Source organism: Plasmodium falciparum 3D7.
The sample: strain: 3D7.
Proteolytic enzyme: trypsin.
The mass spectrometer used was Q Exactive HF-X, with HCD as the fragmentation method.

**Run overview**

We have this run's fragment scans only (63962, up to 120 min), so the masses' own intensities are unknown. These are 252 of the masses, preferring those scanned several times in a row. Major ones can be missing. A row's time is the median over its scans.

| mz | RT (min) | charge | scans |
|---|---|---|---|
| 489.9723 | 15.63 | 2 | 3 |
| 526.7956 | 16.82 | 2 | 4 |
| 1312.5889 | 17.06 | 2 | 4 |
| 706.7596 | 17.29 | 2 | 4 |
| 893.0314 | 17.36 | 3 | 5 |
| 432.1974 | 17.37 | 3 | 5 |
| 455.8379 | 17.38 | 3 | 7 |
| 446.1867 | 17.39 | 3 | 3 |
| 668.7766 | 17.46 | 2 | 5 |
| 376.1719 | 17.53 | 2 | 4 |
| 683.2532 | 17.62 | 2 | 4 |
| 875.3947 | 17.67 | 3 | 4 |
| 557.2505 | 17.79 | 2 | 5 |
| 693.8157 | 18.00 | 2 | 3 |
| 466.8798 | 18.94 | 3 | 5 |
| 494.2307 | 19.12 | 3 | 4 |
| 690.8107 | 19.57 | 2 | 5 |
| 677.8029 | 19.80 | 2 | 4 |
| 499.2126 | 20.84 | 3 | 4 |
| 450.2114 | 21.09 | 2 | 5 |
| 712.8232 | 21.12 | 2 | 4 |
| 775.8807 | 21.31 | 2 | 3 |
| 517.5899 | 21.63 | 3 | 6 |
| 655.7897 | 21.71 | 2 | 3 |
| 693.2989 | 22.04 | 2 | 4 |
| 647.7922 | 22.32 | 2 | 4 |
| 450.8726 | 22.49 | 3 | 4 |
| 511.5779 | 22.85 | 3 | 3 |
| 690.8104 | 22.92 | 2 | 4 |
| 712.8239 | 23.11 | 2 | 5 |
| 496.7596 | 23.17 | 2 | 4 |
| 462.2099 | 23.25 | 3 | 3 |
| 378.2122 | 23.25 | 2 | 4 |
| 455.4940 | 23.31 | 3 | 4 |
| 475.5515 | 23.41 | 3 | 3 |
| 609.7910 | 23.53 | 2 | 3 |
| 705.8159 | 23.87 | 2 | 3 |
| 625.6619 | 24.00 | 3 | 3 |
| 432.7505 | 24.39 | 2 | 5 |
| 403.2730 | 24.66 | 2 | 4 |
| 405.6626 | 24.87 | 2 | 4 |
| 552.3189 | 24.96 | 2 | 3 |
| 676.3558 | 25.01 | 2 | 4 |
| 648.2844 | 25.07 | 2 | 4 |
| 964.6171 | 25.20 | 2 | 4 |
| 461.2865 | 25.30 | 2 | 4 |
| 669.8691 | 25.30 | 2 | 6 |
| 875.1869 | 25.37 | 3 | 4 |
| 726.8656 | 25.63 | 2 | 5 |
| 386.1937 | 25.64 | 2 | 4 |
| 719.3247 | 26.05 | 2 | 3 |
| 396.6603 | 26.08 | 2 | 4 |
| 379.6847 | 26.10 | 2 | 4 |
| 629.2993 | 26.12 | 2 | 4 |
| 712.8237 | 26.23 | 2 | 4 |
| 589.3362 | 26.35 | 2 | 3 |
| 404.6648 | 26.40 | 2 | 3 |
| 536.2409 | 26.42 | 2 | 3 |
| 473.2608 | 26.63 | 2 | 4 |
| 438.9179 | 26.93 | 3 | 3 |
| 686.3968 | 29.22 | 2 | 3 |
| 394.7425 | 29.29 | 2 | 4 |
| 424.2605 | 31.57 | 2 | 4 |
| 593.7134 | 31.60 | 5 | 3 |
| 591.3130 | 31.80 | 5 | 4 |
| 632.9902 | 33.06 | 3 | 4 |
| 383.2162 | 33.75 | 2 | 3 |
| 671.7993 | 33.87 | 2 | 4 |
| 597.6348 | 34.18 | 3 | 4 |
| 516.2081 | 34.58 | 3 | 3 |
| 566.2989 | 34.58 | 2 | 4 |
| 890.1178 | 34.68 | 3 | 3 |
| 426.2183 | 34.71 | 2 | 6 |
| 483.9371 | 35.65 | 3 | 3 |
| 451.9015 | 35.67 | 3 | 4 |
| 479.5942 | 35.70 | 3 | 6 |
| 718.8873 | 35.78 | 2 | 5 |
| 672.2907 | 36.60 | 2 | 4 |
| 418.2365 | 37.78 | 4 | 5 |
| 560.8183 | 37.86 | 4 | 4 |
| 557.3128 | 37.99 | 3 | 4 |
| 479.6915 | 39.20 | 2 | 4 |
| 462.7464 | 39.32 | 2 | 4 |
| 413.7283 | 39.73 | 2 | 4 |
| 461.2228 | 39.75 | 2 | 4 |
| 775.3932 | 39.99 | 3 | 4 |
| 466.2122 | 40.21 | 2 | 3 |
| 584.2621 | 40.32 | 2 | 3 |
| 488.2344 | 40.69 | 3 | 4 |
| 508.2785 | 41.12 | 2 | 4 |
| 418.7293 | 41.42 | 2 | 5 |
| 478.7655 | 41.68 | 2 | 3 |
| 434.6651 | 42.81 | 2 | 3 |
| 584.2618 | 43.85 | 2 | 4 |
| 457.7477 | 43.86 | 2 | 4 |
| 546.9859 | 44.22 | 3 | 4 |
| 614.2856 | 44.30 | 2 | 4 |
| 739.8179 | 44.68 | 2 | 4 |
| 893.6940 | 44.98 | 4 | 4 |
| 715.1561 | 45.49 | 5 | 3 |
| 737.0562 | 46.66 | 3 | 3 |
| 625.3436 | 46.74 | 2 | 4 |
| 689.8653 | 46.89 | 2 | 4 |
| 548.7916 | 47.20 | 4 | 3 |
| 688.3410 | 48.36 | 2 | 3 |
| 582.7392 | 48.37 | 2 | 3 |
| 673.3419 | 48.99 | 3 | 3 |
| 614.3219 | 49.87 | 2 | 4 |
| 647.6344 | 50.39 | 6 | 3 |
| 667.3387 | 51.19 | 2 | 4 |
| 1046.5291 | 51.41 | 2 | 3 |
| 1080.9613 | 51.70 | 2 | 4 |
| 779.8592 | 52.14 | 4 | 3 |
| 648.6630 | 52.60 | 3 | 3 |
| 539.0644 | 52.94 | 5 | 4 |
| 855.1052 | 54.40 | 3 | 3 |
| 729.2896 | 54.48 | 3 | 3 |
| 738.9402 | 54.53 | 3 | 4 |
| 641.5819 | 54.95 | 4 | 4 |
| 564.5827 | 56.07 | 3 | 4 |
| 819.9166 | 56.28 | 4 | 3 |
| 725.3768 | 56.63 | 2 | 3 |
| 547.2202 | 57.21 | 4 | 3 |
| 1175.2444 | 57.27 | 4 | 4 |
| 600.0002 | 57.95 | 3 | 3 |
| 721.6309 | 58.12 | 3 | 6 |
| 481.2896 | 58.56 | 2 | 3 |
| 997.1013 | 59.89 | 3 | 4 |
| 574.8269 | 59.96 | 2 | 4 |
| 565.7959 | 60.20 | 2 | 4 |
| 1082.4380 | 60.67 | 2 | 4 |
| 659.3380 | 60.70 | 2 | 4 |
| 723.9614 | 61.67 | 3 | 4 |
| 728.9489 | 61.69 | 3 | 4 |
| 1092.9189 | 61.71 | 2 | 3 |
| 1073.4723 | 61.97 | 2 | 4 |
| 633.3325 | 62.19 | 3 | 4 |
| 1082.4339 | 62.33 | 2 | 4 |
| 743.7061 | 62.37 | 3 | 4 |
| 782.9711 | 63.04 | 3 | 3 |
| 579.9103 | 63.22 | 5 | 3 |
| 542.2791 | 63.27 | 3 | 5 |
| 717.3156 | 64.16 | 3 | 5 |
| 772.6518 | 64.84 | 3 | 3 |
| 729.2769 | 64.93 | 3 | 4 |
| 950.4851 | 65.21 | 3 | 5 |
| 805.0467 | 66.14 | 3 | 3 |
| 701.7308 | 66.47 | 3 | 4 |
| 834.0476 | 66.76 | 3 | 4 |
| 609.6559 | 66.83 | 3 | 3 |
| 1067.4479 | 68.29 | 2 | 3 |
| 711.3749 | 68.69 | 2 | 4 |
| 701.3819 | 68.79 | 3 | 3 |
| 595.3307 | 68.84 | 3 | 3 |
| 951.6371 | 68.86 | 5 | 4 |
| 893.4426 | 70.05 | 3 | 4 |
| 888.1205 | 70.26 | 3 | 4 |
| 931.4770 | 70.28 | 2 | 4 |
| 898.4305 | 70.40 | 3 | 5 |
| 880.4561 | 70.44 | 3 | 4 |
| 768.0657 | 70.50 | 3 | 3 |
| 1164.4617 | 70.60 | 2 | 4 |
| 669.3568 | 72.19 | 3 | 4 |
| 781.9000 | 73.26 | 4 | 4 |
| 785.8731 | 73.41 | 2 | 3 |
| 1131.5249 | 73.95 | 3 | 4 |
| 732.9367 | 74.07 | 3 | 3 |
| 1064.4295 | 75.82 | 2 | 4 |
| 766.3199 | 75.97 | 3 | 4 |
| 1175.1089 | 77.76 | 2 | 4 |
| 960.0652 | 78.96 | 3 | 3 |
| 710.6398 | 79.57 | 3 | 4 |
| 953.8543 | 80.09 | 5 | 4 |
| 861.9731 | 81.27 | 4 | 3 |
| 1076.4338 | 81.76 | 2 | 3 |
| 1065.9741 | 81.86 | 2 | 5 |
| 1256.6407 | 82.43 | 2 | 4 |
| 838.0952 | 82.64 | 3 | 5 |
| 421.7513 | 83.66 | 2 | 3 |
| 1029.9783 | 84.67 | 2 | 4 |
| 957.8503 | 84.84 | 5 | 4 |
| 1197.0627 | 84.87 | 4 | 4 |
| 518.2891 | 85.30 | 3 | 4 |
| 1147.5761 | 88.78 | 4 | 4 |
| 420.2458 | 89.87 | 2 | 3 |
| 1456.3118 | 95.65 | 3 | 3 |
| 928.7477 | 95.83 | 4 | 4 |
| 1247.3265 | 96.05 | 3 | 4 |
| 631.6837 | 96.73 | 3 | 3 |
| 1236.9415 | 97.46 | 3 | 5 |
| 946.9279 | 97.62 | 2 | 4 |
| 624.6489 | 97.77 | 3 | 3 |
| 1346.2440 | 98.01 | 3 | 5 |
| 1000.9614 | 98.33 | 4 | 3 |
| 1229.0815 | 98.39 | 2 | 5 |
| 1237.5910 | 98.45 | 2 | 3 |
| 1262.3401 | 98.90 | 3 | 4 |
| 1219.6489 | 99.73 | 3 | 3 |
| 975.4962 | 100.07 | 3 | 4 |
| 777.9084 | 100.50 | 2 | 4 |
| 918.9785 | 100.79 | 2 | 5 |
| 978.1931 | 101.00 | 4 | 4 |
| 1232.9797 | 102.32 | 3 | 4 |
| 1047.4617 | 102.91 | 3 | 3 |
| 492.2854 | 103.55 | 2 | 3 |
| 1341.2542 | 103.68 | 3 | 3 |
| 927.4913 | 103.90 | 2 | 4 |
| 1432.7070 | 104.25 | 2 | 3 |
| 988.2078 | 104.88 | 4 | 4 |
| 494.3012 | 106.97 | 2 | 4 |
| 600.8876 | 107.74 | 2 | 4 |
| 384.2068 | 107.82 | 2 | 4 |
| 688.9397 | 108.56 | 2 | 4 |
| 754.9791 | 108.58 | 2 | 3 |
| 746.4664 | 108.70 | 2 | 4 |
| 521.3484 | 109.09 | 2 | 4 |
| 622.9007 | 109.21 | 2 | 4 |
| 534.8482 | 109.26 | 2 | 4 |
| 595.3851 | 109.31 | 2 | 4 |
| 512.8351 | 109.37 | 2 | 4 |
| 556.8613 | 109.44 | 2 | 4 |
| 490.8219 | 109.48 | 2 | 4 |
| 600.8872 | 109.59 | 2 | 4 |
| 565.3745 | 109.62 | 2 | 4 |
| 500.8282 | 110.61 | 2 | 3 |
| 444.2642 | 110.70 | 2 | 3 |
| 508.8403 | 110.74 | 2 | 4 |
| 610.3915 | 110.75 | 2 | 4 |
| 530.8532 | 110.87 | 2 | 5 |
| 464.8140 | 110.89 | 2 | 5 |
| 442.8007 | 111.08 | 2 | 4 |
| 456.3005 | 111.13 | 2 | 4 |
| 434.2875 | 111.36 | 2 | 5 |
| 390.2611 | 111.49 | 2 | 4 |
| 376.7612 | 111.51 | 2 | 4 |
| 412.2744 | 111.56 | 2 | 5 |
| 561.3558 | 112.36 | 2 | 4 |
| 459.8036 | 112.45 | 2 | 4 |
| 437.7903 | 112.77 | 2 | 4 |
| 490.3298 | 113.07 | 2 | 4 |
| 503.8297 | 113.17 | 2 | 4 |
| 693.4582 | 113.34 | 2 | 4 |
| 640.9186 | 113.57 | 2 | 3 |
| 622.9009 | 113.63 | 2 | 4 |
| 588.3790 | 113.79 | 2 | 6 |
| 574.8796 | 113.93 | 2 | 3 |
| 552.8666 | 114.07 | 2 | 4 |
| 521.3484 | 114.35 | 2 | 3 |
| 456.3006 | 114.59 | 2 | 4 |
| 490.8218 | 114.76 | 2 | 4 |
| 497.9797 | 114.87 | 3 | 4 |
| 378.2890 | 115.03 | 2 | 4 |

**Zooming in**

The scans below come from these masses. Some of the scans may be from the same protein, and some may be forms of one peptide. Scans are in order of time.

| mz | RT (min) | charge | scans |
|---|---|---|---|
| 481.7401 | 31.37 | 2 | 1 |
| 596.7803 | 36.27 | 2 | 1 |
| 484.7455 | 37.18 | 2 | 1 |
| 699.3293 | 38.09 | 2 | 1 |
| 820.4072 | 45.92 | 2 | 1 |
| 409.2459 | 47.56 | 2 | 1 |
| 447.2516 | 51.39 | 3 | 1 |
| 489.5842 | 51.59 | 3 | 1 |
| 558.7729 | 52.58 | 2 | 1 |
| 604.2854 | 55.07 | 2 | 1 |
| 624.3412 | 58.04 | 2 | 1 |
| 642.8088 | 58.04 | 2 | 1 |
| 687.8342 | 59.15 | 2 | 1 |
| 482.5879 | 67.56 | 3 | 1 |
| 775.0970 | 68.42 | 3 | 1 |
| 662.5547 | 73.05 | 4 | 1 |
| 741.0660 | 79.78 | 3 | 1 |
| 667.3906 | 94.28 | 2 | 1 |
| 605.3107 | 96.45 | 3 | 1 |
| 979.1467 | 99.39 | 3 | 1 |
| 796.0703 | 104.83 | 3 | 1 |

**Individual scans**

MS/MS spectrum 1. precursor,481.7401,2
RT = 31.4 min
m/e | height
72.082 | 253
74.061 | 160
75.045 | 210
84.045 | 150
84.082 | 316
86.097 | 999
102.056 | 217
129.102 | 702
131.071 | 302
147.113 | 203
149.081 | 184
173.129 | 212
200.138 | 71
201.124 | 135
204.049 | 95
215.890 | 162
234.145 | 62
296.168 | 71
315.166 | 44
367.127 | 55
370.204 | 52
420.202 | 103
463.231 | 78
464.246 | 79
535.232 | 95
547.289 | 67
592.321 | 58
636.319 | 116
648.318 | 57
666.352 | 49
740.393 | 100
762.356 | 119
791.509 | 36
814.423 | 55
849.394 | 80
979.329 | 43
Peaks accounted for: 420.202: y3 | 535.232: y4 | 648.318: y5 | 762.356: y6 | 849.394: y7 | 201.124: b2 | 315.166: b3 | 173.129: a2 | 86.097: imm(L/I)
Matches:
  LSNLDMNR [90%]

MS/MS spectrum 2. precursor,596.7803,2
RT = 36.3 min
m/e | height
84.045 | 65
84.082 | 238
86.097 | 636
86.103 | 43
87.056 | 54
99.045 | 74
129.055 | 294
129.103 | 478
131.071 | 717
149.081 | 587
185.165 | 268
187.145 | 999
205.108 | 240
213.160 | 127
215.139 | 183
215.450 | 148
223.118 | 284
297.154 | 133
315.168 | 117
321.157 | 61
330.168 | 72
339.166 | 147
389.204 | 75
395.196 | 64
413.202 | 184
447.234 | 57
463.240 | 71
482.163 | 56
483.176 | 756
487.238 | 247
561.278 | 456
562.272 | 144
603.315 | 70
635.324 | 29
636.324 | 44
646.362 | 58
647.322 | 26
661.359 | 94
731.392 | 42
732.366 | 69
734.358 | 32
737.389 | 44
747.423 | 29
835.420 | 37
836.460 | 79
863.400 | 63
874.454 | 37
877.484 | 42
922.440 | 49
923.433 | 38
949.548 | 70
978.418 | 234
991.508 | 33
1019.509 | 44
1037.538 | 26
Peaks accounted for: 603.315: y5 | 732.366: y6 | 863.400: y7 | 978.418: y8 | 215.139: b2 | 330.168: b3 | 129.103: y1-H2O | 187.145: a2 | 84.045: imm(E-H2O) | 84.082: imm(K-NH3) | 86.097: imm(L/I) | 87.056: imm(N)
Matches:
  TIDMENDNIK [70%]

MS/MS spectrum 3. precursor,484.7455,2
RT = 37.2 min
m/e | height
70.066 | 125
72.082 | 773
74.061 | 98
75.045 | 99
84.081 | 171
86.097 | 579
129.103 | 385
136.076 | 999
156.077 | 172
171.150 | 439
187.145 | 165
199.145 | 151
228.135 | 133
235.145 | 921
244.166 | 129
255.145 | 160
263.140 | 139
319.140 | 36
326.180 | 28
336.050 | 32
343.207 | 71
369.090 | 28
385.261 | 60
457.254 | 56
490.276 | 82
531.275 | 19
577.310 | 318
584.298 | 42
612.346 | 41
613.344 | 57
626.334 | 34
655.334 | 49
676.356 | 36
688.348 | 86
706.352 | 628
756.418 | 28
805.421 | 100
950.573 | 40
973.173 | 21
Peaks accounted for: 343.207: y3 | 490.276: y4 | 577.310: y5 | 706.352: y6 | 805.421: y7 | 263.140: b2 | 255.145: y2-NH3 | 326.180: y3-NH3 | 688.348: y6-H2O | 235.145: a2 | 70.066: imm(P) | 72.082: imm(V) | 136.076: imm(Y)
Matches:
  YVESFAPR [99%]

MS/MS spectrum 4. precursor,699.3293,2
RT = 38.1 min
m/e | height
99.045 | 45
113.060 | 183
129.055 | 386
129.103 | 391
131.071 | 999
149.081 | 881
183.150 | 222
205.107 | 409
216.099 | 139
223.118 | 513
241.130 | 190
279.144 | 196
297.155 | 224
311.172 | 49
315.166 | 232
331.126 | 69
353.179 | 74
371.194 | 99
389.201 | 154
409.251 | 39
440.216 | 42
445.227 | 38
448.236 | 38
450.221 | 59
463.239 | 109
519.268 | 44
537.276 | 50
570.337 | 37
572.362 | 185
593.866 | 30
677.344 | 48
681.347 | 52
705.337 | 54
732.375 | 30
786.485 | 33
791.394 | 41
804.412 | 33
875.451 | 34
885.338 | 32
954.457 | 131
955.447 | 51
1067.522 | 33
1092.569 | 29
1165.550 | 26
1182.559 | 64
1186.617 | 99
Peaks accounted for: 450.221: y4 | 677.344: y6 | 791.394: y7 | 954.457: y8 | 1182.559: y10 | 216.099: b2 | 331.126: b3 | 129.103: y1-H2O | 1165.550: y10-NH3
Matches:
  NTDIYNNISSEK [90%]

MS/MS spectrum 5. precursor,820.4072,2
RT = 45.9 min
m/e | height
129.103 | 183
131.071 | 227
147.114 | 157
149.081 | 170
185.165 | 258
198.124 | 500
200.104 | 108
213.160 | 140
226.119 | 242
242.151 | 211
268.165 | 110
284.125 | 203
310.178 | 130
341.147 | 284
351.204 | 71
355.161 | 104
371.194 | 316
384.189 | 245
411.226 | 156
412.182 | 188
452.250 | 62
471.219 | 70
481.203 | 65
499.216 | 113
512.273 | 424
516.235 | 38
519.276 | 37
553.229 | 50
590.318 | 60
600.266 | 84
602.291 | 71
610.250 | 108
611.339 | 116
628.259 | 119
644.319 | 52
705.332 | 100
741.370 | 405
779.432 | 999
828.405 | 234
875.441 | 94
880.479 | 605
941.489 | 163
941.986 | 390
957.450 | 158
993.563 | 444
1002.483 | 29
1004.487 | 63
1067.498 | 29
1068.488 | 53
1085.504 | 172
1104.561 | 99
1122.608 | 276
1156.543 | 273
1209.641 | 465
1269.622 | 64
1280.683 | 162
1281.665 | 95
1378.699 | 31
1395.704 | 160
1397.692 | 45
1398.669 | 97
Peaks accounted for: 644.319: y6 | 741.370: y7 | 828.405: y8 | 957.450: y9 | 1085.504: y10 | 1156.543: y11 | 1269.622: y12 | 1398.669: y13 | 242.151: b2 | 371.194: b3 | 1067.498: y10-H2O | 1068.488: y10-NH3
Matches:
  LQEIAQESPPGSMPR [99%]

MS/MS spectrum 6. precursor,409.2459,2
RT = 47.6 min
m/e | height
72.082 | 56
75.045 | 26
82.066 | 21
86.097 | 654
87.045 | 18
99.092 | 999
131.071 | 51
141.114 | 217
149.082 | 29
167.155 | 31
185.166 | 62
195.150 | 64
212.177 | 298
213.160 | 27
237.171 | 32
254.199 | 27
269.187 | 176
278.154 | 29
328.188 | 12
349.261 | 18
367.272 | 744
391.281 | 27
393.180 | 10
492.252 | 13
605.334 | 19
Peaks accounted for: 278.154: y2 | 393.180: y3 | 492.252: y4 | 605.334: y5 | 213.160: b2 | 195.150: b2-H2O | 185.166: a2 | 328.188: internal IVD | 72.082: imm(V) | 86.097: imm(L/I)
Matches:
  VLIVDMK [98%]

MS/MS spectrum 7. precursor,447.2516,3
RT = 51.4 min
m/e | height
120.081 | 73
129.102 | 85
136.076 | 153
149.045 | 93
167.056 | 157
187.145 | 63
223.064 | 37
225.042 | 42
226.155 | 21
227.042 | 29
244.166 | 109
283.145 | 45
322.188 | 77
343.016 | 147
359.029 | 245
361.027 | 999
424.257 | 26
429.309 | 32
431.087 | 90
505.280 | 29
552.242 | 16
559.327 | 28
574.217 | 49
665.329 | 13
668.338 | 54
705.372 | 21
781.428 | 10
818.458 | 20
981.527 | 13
Peaks accounted for: 244.166: y2 | 505.280: y4 | 668.338: y5 | 781.428: y6 | 559.327: b5 | 129.102: y1-H2O | 226.155: y2-H2O | 120.081: imm(F) | 136.076: imm(Y)
Matches:
  YKVPAIYFNPK [90%]

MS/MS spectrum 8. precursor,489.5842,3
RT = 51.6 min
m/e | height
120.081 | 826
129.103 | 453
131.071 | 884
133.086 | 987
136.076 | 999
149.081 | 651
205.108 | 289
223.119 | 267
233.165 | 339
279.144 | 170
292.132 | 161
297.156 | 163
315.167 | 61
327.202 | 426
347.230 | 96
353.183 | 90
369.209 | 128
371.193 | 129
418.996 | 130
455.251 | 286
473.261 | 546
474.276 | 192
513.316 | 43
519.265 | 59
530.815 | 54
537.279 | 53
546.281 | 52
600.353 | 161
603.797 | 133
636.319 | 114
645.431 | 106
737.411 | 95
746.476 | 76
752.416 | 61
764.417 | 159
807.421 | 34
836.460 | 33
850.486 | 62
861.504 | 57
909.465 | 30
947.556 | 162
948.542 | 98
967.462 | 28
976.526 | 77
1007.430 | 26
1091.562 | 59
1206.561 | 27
Peaks accounted for: 347.230: y3 | 645.431: y6 | 746.476: y7 | 861.504: y8 | 976.526: y9 | 1091.562: y10 | 546.281: y10 2+ | 603.797: y11 2+ | 1007.430: b9 | 129.103: y1-H2O | 537.279: y10-H2O 2+ | 233.165: a2 | 120.081: imm(F)
Matches:
  LFDDDDTGKISLK [99%]

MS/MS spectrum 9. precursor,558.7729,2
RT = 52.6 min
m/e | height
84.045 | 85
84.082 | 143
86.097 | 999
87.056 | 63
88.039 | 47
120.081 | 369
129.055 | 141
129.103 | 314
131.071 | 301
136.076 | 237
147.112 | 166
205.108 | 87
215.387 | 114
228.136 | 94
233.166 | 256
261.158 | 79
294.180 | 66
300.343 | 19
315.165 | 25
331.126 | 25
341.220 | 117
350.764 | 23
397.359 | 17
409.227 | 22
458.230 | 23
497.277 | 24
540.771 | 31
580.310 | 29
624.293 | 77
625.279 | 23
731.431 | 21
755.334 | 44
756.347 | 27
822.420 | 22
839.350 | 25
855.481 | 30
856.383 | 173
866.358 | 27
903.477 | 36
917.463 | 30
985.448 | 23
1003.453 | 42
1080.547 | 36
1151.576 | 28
Peaks accounted for: 147.112: y1 | 294.180: y2 | 624.293: y5 | 755.334: y6 | 856.383: y7 | 1003.453: y8 | 261.158: b2 | 129.103: y1-H2O | 839.350: y7-NH3 | 985.448: y8-H2O | 233.166: a2 | 331.126: internal SNE | 84.045: imm(E-H2O) | 84.082: imm(K-NH3) | 86.097: imm(L/I) | 87.056: imm(N) | 120.081: imm(F)
Matches:
  IFTMSNEFK [99%]

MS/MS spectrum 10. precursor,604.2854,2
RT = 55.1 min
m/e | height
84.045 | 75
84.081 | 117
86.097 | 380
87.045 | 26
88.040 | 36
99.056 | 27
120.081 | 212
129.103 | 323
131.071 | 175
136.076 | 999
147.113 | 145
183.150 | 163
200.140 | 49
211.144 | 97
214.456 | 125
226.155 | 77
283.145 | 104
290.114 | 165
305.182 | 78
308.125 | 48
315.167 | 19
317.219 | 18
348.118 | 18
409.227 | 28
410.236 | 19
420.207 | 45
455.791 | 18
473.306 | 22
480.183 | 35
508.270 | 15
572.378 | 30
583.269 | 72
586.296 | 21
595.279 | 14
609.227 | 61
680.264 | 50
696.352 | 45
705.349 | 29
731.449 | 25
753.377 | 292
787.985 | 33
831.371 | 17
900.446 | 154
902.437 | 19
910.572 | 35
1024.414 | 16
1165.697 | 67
Peaks accounted for: 147.113: y1 | 305.182: y3 | 420.207: y4 | 583.269: y5 | 696.352: y6 | 753.377: y7 | 900.446: y8 | 308.125: b3 | 129.103: y1-H2O | 200.140: y2-H2O | 290.114: b3-H2O | 595.279: precursor-H2O 2+ | 84.081: imm(K-NH3) | 86.097: imm(L/I) | 88.040: imm(D) | 120.081: imm(F) | 136.076: imm(Y)
Matches:
  GSYFGLYDSAK [99%]

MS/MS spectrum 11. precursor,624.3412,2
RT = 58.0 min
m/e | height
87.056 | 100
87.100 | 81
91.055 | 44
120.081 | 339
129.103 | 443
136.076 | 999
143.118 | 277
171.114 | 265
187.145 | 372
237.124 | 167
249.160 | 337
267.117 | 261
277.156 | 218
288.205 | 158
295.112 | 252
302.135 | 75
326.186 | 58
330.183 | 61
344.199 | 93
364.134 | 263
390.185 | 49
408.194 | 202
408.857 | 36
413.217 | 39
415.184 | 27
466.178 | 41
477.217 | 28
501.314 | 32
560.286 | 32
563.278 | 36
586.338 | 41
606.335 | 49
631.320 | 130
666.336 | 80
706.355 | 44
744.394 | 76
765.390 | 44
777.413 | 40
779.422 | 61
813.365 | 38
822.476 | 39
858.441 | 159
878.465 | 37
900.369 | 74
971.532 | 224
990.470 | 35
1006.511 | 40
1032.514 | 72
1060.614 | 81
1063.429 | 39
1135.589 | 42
Peaks accounted for: 288.205: y2 | 631.320: y5 | 858.441: y7 | 971.532: y8 | 277.156: b2 | 249.160: a2 | 87.056: imm(N) | 136.076: imm(Y)
Matches:
  LYLNINNDIR [99%]

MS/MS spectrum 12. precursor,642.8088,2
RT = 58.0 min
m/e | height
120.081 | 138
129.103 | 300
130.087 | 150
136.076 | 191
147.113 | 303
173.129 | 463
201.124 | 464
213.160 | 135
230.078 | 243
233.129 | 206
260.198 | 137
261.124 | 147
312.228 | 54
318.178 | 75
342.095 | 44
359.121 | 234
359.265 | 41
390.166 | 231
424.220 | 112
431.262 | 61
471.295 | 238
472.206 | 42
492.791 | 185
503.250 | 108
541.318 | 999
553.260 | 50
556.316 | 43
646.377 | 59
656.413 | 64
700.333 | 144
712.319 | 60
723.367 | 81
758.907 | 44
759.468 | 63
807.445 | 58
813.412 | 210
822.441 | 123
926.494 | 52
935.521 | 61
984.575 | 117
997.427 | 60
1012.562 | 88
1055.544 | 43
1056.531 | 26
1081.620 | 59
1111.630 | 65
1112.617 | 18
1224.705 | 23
Peaks accounted for: 147.113: y1 | 424.220: y4 | 553.260: y5 | 700.333: y6 | 813.412: y7 | 926.494: y8 | 1055.544: y9 | 230.078: b2 | 359.121: b3 | 472.206: b4 | 129.103: y1-H2O | 130.087: y1-NH3 | 342.095: b3-NH3 | 120.081: imm(F) | 136.076: imm(Y)
Matches:
  NDEIIFEGYGK [99%]

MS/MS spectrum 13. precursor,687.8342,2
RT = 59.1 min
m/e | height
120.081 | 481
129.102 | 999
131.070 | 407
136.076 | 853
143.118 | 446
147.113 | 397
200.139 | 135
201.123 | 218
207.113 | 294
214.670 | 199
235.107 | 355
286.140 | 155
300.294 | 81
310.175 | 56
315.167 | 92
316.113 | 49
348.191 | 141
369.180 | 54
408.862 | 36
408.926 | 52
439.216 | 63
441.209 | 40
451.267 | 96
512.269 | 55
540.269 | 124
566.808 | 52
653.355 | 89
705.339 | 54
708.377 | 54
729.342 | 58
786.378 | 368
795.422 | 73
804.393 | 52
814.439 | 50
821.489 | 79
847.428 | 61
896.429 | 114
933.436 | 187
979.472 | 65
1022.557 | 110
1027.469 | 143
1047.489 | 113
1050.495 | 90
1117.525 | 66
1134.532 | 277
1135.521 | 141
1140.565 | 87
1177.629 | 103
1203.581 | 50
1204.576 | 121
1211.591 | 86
Peaks accounted for: 147.113: y1 | 439.216: y3 | 540.269: y4 | 653.355: y5 | 896.429: y7 | 1027.469: y8 | 1140.565: y9 | 1211.591: y10 | 235.107: b2 | 348.191: b3 | 129.102: y1-H2O | 207.113: a2 | 136.076: imm(Y)
Matches:
  YALMNELTYEK [98%]

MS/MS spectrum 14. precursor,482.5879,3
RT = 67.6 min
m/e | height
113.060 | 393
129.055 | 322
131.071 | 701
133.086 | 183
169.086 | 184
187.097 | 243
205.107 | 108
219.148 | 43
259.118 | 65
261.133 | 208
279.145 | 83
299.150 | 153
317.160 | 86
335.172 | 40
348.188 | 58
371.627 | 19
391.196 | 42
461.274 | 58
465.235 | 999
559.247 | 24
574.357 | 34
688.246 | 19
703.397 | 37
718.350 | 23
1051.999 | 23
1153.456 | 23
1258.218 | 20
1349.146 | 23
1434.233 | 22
Peaks accounted for: 348.188: y3 | 461.274: y4 | 574.357: y5 | 703.397: y6
Matches:
  ADATAEAIEIISNK [90%]

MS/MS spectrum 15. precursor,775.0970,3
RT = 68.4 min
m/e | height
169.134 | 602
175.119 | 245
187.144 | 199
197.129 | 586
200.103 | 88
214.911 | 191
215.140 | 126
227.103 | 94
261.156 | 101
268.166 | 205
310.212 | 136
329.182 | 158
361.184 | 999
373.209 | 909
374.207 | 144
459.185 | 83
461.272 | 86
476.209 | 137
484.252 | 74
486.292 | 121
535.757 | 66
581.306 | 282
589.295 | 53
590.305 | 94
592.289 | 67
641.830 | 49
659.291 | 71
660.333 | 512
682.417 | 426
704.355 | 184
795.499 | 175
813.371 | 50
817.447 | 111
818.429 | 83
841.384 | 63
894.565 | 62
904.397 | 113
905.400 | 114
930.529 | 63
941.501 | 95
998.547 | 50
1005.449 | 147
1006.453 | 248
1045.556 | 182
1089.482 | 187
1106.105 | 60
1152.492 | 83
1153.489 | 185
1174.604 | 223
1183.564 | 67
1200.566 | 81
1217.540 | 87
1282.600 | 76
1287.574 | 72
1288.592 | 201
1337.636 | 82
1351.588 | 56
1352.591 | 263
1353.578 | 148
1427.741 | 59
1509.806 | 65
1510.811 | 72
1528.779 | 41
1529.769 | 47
Peaks accounted for: 373.209: y3 | 486.292: y4 | 682.417: y6 | 795.499: y7 | 894.565: y8 | 941.501: y16 2+ | 215.140: b2 | 329.182: b3 | 592.289: b10 2+ | 641.830: b11 2+ | 1528.779: b13 | 197.129: b2-H2O | 187.144: a2 | 310.212: internal VLP
Matches:
  ITNINNNRENVFVLPVIPEK [99%]
Probably co-isolated: NPYEDLLNESINK/2 at m/z 774.88, with 261.156: y2 | 461.272: y4 | 704.355: y6 | 817.447: y7 | 930.529: y8 | 1045.556: y9 | 1174.604: y10

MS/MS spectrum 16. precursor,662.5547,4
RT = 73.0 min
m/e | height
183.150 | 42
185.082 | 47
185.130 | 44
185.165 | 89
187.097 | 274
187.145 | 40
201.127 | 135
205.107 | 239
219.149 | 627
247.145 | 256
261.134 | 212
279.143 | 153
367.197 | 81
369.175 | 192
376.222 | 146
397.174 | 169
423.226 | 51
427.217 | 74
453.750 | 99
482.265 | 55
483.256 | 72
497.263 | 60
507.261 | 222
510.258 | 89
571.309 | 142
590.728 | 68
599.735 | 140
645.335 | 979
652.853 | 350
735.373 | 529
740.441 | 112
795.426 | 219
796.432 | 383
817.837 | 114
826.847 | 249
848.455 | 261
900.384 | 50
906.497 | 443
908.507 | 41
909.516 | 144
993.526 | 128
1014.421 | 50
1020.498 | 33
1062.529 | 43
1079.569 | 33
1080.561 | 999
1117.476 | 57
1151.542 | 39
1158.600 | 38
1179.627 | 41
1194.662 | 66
Peaks accounted for: 376.222: y3 | 507.261: y4 | 735.373: y6 | 848.455: y7 | 826.847: b14 2+ | 900.384: b15 2+ | 817.837: b14-H2O 2+
Matches:
  EYDKTNSGHIDYNDFLDIMTQK [90%]

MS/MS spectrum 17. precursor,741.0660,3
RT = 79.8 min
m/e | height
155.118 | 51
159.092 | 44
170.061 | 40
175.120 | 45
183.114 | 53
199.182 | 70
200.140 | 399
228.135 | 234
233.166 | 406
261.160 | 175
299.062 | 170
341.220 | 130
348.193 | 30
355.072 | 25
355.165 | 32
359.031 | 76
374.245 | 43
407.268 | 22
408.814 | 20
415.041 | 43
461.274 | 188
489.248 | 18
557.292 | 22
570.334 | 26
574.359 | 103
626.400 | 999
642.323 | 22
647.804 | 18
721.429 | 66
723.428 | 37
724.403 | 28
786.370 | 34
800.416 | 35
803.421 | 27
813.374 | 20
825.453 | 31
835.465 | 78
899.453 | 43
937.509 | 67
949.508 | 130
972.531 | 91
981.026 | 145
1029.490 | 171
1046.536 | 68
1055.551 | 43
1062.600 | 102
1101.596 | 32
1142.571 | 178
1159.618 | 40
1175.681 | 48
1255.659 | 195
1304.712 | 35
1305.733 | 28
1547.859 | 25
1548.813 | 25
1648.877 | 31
Peaks accounted for: 374.245: y3 | 461.274: y4 | 574.359: y5 | 721.429: y6 | 835.465: y7 | 949.508: y8 | 1062.600: y9 | 1175.681: y10 | 1304.712: y11 | 1547.859: y13 | 1648.877: y14 | 937.509: y17 2+ | 981.026: y18 2+ | 261.160: b2 | 348.193: b3 | 1046.536: b10 | 1159.618: b11 | 972.531: y18-NH3 2+ | 899.453: b9-H2O | 1029.490: b10-NH3 | 1142.571: b11-NH3 | 1255.659: b12-NH3 | 233.166: a2 | 200.140: internal IN-CO | 228.135: internal IN | 341.220: internal IIN | 489.248: internal INNF
Matches:
  IFSGPATDKEIINNFISNIK [99%]

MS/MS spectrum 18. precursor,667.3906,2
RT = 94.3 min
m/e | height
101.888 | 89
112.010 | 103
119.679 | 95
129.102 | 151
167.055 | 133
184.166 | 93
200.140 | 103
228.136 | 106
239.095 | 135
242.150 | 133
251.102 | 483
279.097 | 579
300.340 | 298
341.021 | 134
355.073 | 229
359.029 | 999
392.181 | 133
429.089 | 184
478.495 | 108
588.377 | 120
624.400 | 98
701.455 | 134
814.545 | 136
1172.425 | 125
Peaks accounted for: 588.377: y5 | 701.455: y6 | 814.545: y7 | 279.097: b2 | 392.181: b3 | 129.102: y1-H2O | 251.102: a2
Matches:
  DYIQLINIITK [99%]

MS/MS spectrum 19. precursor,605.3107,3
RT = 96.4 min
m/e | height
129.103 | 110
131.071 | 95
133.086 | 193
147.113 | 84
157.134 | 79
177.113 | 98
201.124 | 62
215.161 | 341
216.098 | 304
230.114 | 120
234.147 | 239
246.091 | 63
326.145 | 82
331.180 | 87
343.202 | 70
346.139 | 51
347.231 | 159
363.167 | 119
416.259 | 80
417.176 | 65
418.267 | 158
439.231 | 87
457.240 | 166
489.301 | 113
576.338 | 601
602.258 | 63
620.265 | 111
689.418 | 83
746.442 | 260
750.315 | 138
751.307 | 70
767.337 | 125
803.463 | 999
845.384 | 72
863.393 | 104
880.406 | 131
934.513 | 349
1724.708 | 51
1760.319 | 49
Peaks accounted for: 147.113: y1 | 234.147: y2 | 347.231: y3 | 418.267: y4 | 489.301: y5 | 576.338: y6 | 689.418: y7 | 746.442: y8 | 803.463: y9 | 934.513: y10 | 216.098: b2 | 363.167: b3 | 620.265: b6 | 767.337: b7 | 880.406: b8 | 129.103: y1-H2O | 201.124: y4-NH3 2+ | 346.139: b3-NH3 | 417.176: b4-NH3 | 602.258: b6-H2O | 750.315: b7-NH3 | 863.393: b8-NH3 | 230.114: internal SAA | 246.091: internal MGG
Matches:
  TNFAADFLMGGISAAISK [99%]

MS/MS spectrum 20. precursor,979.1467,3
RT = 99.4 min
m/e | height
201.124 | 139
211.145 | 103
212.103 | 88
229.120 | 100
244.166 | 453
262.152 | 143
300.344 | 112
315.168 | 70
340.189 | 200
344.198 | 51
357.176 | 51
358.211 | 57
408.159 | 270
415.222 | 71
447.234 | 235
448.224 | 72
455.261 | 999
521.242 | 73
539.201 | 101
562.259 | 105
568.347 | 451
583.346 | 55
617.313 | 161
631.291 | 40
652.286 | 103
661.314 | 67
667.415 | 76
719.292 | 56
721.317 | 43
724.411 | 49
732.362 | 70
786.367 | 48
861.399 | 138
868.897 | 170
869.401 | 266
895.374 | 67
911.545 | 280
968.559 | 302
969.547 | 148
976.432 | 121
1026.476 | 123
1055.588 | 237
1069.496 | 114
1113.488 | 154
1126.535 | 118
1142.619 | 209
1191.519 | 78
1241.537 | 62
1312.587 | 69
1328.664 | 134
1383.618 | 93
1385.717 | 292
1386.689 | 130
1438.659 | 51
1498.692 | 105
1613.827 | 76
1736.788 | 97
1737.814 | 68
Peaks accounted for: 244.166: y2 | 358.211: y3 | 455.261: y4 | 568.347: y5 | 667.415: y6 | 911.545: y8 | 968.559: y9 | 1055.588: y10 | 1142.619: y11 | 1328.664: y13 | 1385.717: y14 | 1613.827: y16 | 408.159: b3 | 539.201: b4 | 652.286: b5 | 895.374: b7 | 1191.519: b11-H2O | 201.124: internal ID-CO | 211.145: internal IP | 212.103: internal PN | 229.120: internal ID | 315.168: internal GASV | 344.198: internal PFV | 357.176: internal INE | 415.222: internal SVID | 521.242: internal FEMI
Matches:
  MFEMINEGASVIDIGGESSGPFVIPNPK [99%]

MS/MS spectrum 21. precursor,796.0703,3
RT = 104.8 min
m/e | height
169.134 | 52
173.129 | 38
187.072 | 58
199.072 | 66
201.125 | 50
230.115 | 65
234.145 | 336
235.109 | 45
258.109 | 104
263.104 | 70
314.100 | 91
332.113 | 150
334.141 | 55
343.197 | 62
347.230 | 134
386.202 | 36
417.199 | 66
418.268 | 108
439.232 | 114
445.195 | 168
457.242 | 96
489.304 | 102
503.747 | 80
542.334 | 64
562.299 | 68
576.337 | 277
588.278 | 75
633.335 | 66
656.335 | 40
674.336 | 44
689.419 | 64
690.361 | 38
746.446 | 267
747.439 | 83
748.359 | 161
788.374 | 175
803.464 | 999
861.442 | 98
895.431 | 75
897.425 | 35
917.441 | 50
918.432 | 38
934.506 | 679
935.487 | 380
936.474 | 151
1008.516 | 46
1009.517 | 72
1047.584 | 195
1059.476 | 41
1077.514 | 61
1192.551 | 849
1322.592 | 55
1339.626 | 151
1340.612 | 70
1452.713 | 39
Against scan 19, the neutral mass is about 572.28 Da heavier. The peaks in common include that scan's y3, y4, y5, y6, y7, y8, y9 and y10. Shifted by that mass: that scan's b2 to 788.374 (b7 here), b6 to 1192.551 (b11 here), b7 to 1339.626 (b12 here), b8 to 1452.713 (b13 here).
Peaks accounted for: 234.145: y2 | 347.230: y3 | 418.268: y4 | 489.304: y5 | 576.337: y6 | 689.419: y7 | 746.446: y8 | 803.464: y9 | 934.506: y10 | 1047.584: y11 | 332.113: b3 | 445.195: b4 | 674.336: b6 | 788.374: b7 | 503.747: b9 2+ | 1077.514: b10 | 1192.551: b11 | 1339.626: b12 | 1452.713: b13 | 201.125: y4-NH3 2+ | 199.072: b2-H2O | 314.100: b3-H2O | 917.441: b8-H2O | 918.432: b8-NH3 | 1322.592: b12-NH3 | 897.425: b17-NH3 2+ | 417.199: a4 | 187.072: internal AD | 230.115: internal SAA | 235.109: internal DF-CO | 258.109: internal AAD | 263.104: internal DF | 334.141: internal ADF | 343.197: internal ISAA
Matches:
  [+42.0106]-SSDIKTNFAADFLMGGISAAISK [99%]

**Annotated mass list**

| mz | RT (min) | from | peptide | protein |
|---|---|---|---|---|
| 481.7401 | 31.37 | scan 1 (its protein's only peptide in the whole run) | LSNLDMNR | Uncharacterized protein (Q8IJN6) (rests on one peptide) |
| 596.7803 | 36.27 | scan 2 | TIDMENDNIK (uncertain) | Uncharacterized protein (A0A5K1K8Z2), if the peptide is right |
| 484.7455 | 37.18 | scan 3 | YVESFAPR | DNA replication licensing factor MCM6 (Q8IDF0) |
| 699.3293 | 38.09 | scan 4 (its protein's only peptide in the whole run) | NTDIYNNISSEK | GPI ethanolamine phosphate transferase 3, putative (Q8I5R4) (rests on one peptide) |
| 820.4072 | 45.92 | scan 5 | LQEIAQESPPGSMPR | DNA replication licensing factor MCM6 (Q8IDF0) |
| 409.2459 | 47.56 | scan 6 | VLIVDMK | DNA replication licensing factor MCM6 (Q8IDF0) |
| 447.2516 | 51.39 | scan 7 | YKVPAIYFNPK | Actin-like protein, putative (Q8I450) |
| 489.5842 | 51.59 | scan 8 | LFDDDDTGKISLK | Centrin-3 (A0A143ZXT2) |
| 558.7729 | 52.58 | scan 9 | IFTMSNEFK | Pre-mRNA-splicing helicase BRR2, putative (Q8IFP1) |
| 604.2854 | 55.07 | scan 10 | GSYFGLYDSAK | ADP/ATP translocase (Q8IJ34) |
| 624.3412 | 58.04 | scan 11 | LYLNINNDIR | Uncharacterized protein (A0A5K1K8Z2) |
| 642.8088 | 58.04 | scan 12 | NDEIIFEGYGK | Uncharacterized protein (A0A5K1K8Z2) |
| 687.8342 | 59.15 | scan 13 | YALMNELTYEK | Pre-mRNA-splicing helicase BRR2, putative (Q8IFP1) |
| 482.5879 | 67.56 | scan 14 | ADATAEAIEIISNK | Stomatin-like protein, putative (O77376) |
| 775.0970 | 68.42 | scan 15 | ITNINNNRENVFVLPVIPEK | dyn |
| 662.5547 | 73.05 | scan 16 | EYDKTNSGHIDYNDFLDIMTQK | Centrin-3 (A0A143ZXT2) |
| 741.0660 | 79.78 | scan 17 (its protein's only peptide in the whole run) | IFSGPATDKEIINNFISNIK | Uncharacterized protein (Q8IKM7) (rests on one peptide) |
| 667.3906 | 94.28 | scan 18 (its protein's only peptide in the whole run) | DYIQLINIITK | N-alpha-acetyltransferase 15, NatA auxiliary subunit, putative (Q8I4Y9) (rests on one peptide) |
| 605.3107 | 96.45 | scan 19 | TNFAADFLMGGISAAISK | ADP/ATP translocase (Q8IJ34) |
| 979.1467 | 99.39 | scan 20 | MFEMINEGASVIDIGGESSGPFVIPNPK | Hydroxymethyldihydropterin pyrophosphokinase-dihydropteroate synthase (Q8IAU3) |
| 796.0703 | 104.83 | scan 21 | [+42.0106]-SSDIKTNFAADFLMGGISAAISK | ADP/ATP translocase (Q8IJ34) |

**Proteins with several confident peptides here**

- Scans 3, 5 and 6: 3 peptides of DNA replication licensing factor MCM6 (PF3D7_1355100, Q8IDF0). These scans cover residues 134-140, 295-309 and 497-504 of its 929 residues.
- Scans 8 and 16: 2 peptides of Centrin-3 (PF3D7_1027700.2, A0A143ZXT2). These scans cover residues 82-103 and 119-131 of its 179 residues.
- Scans 9 and 13: 2 peptides of Pre-mRNA-splicing helicase BRR2, putative (PF3D7_0422500, Q8IFP1). These scans cover residues 1022-1032 and 1415-1423 of its 2874 residues.
- Scans 10, 19 and 21: 3 peptides of ADP/ATP translocase (PF3D7_1037300, Q8IJ34). These scans cover residues 2-24 and 190-200 of its 301 residues.
- Scans 11 and 12: 2 peptides of Uncharacterized protein (PF3D7_1348600, A0A5K1K8Z2). These scans cover residues 13-23 and 81-90 of its 371 residues. Scan 2 may belong here too.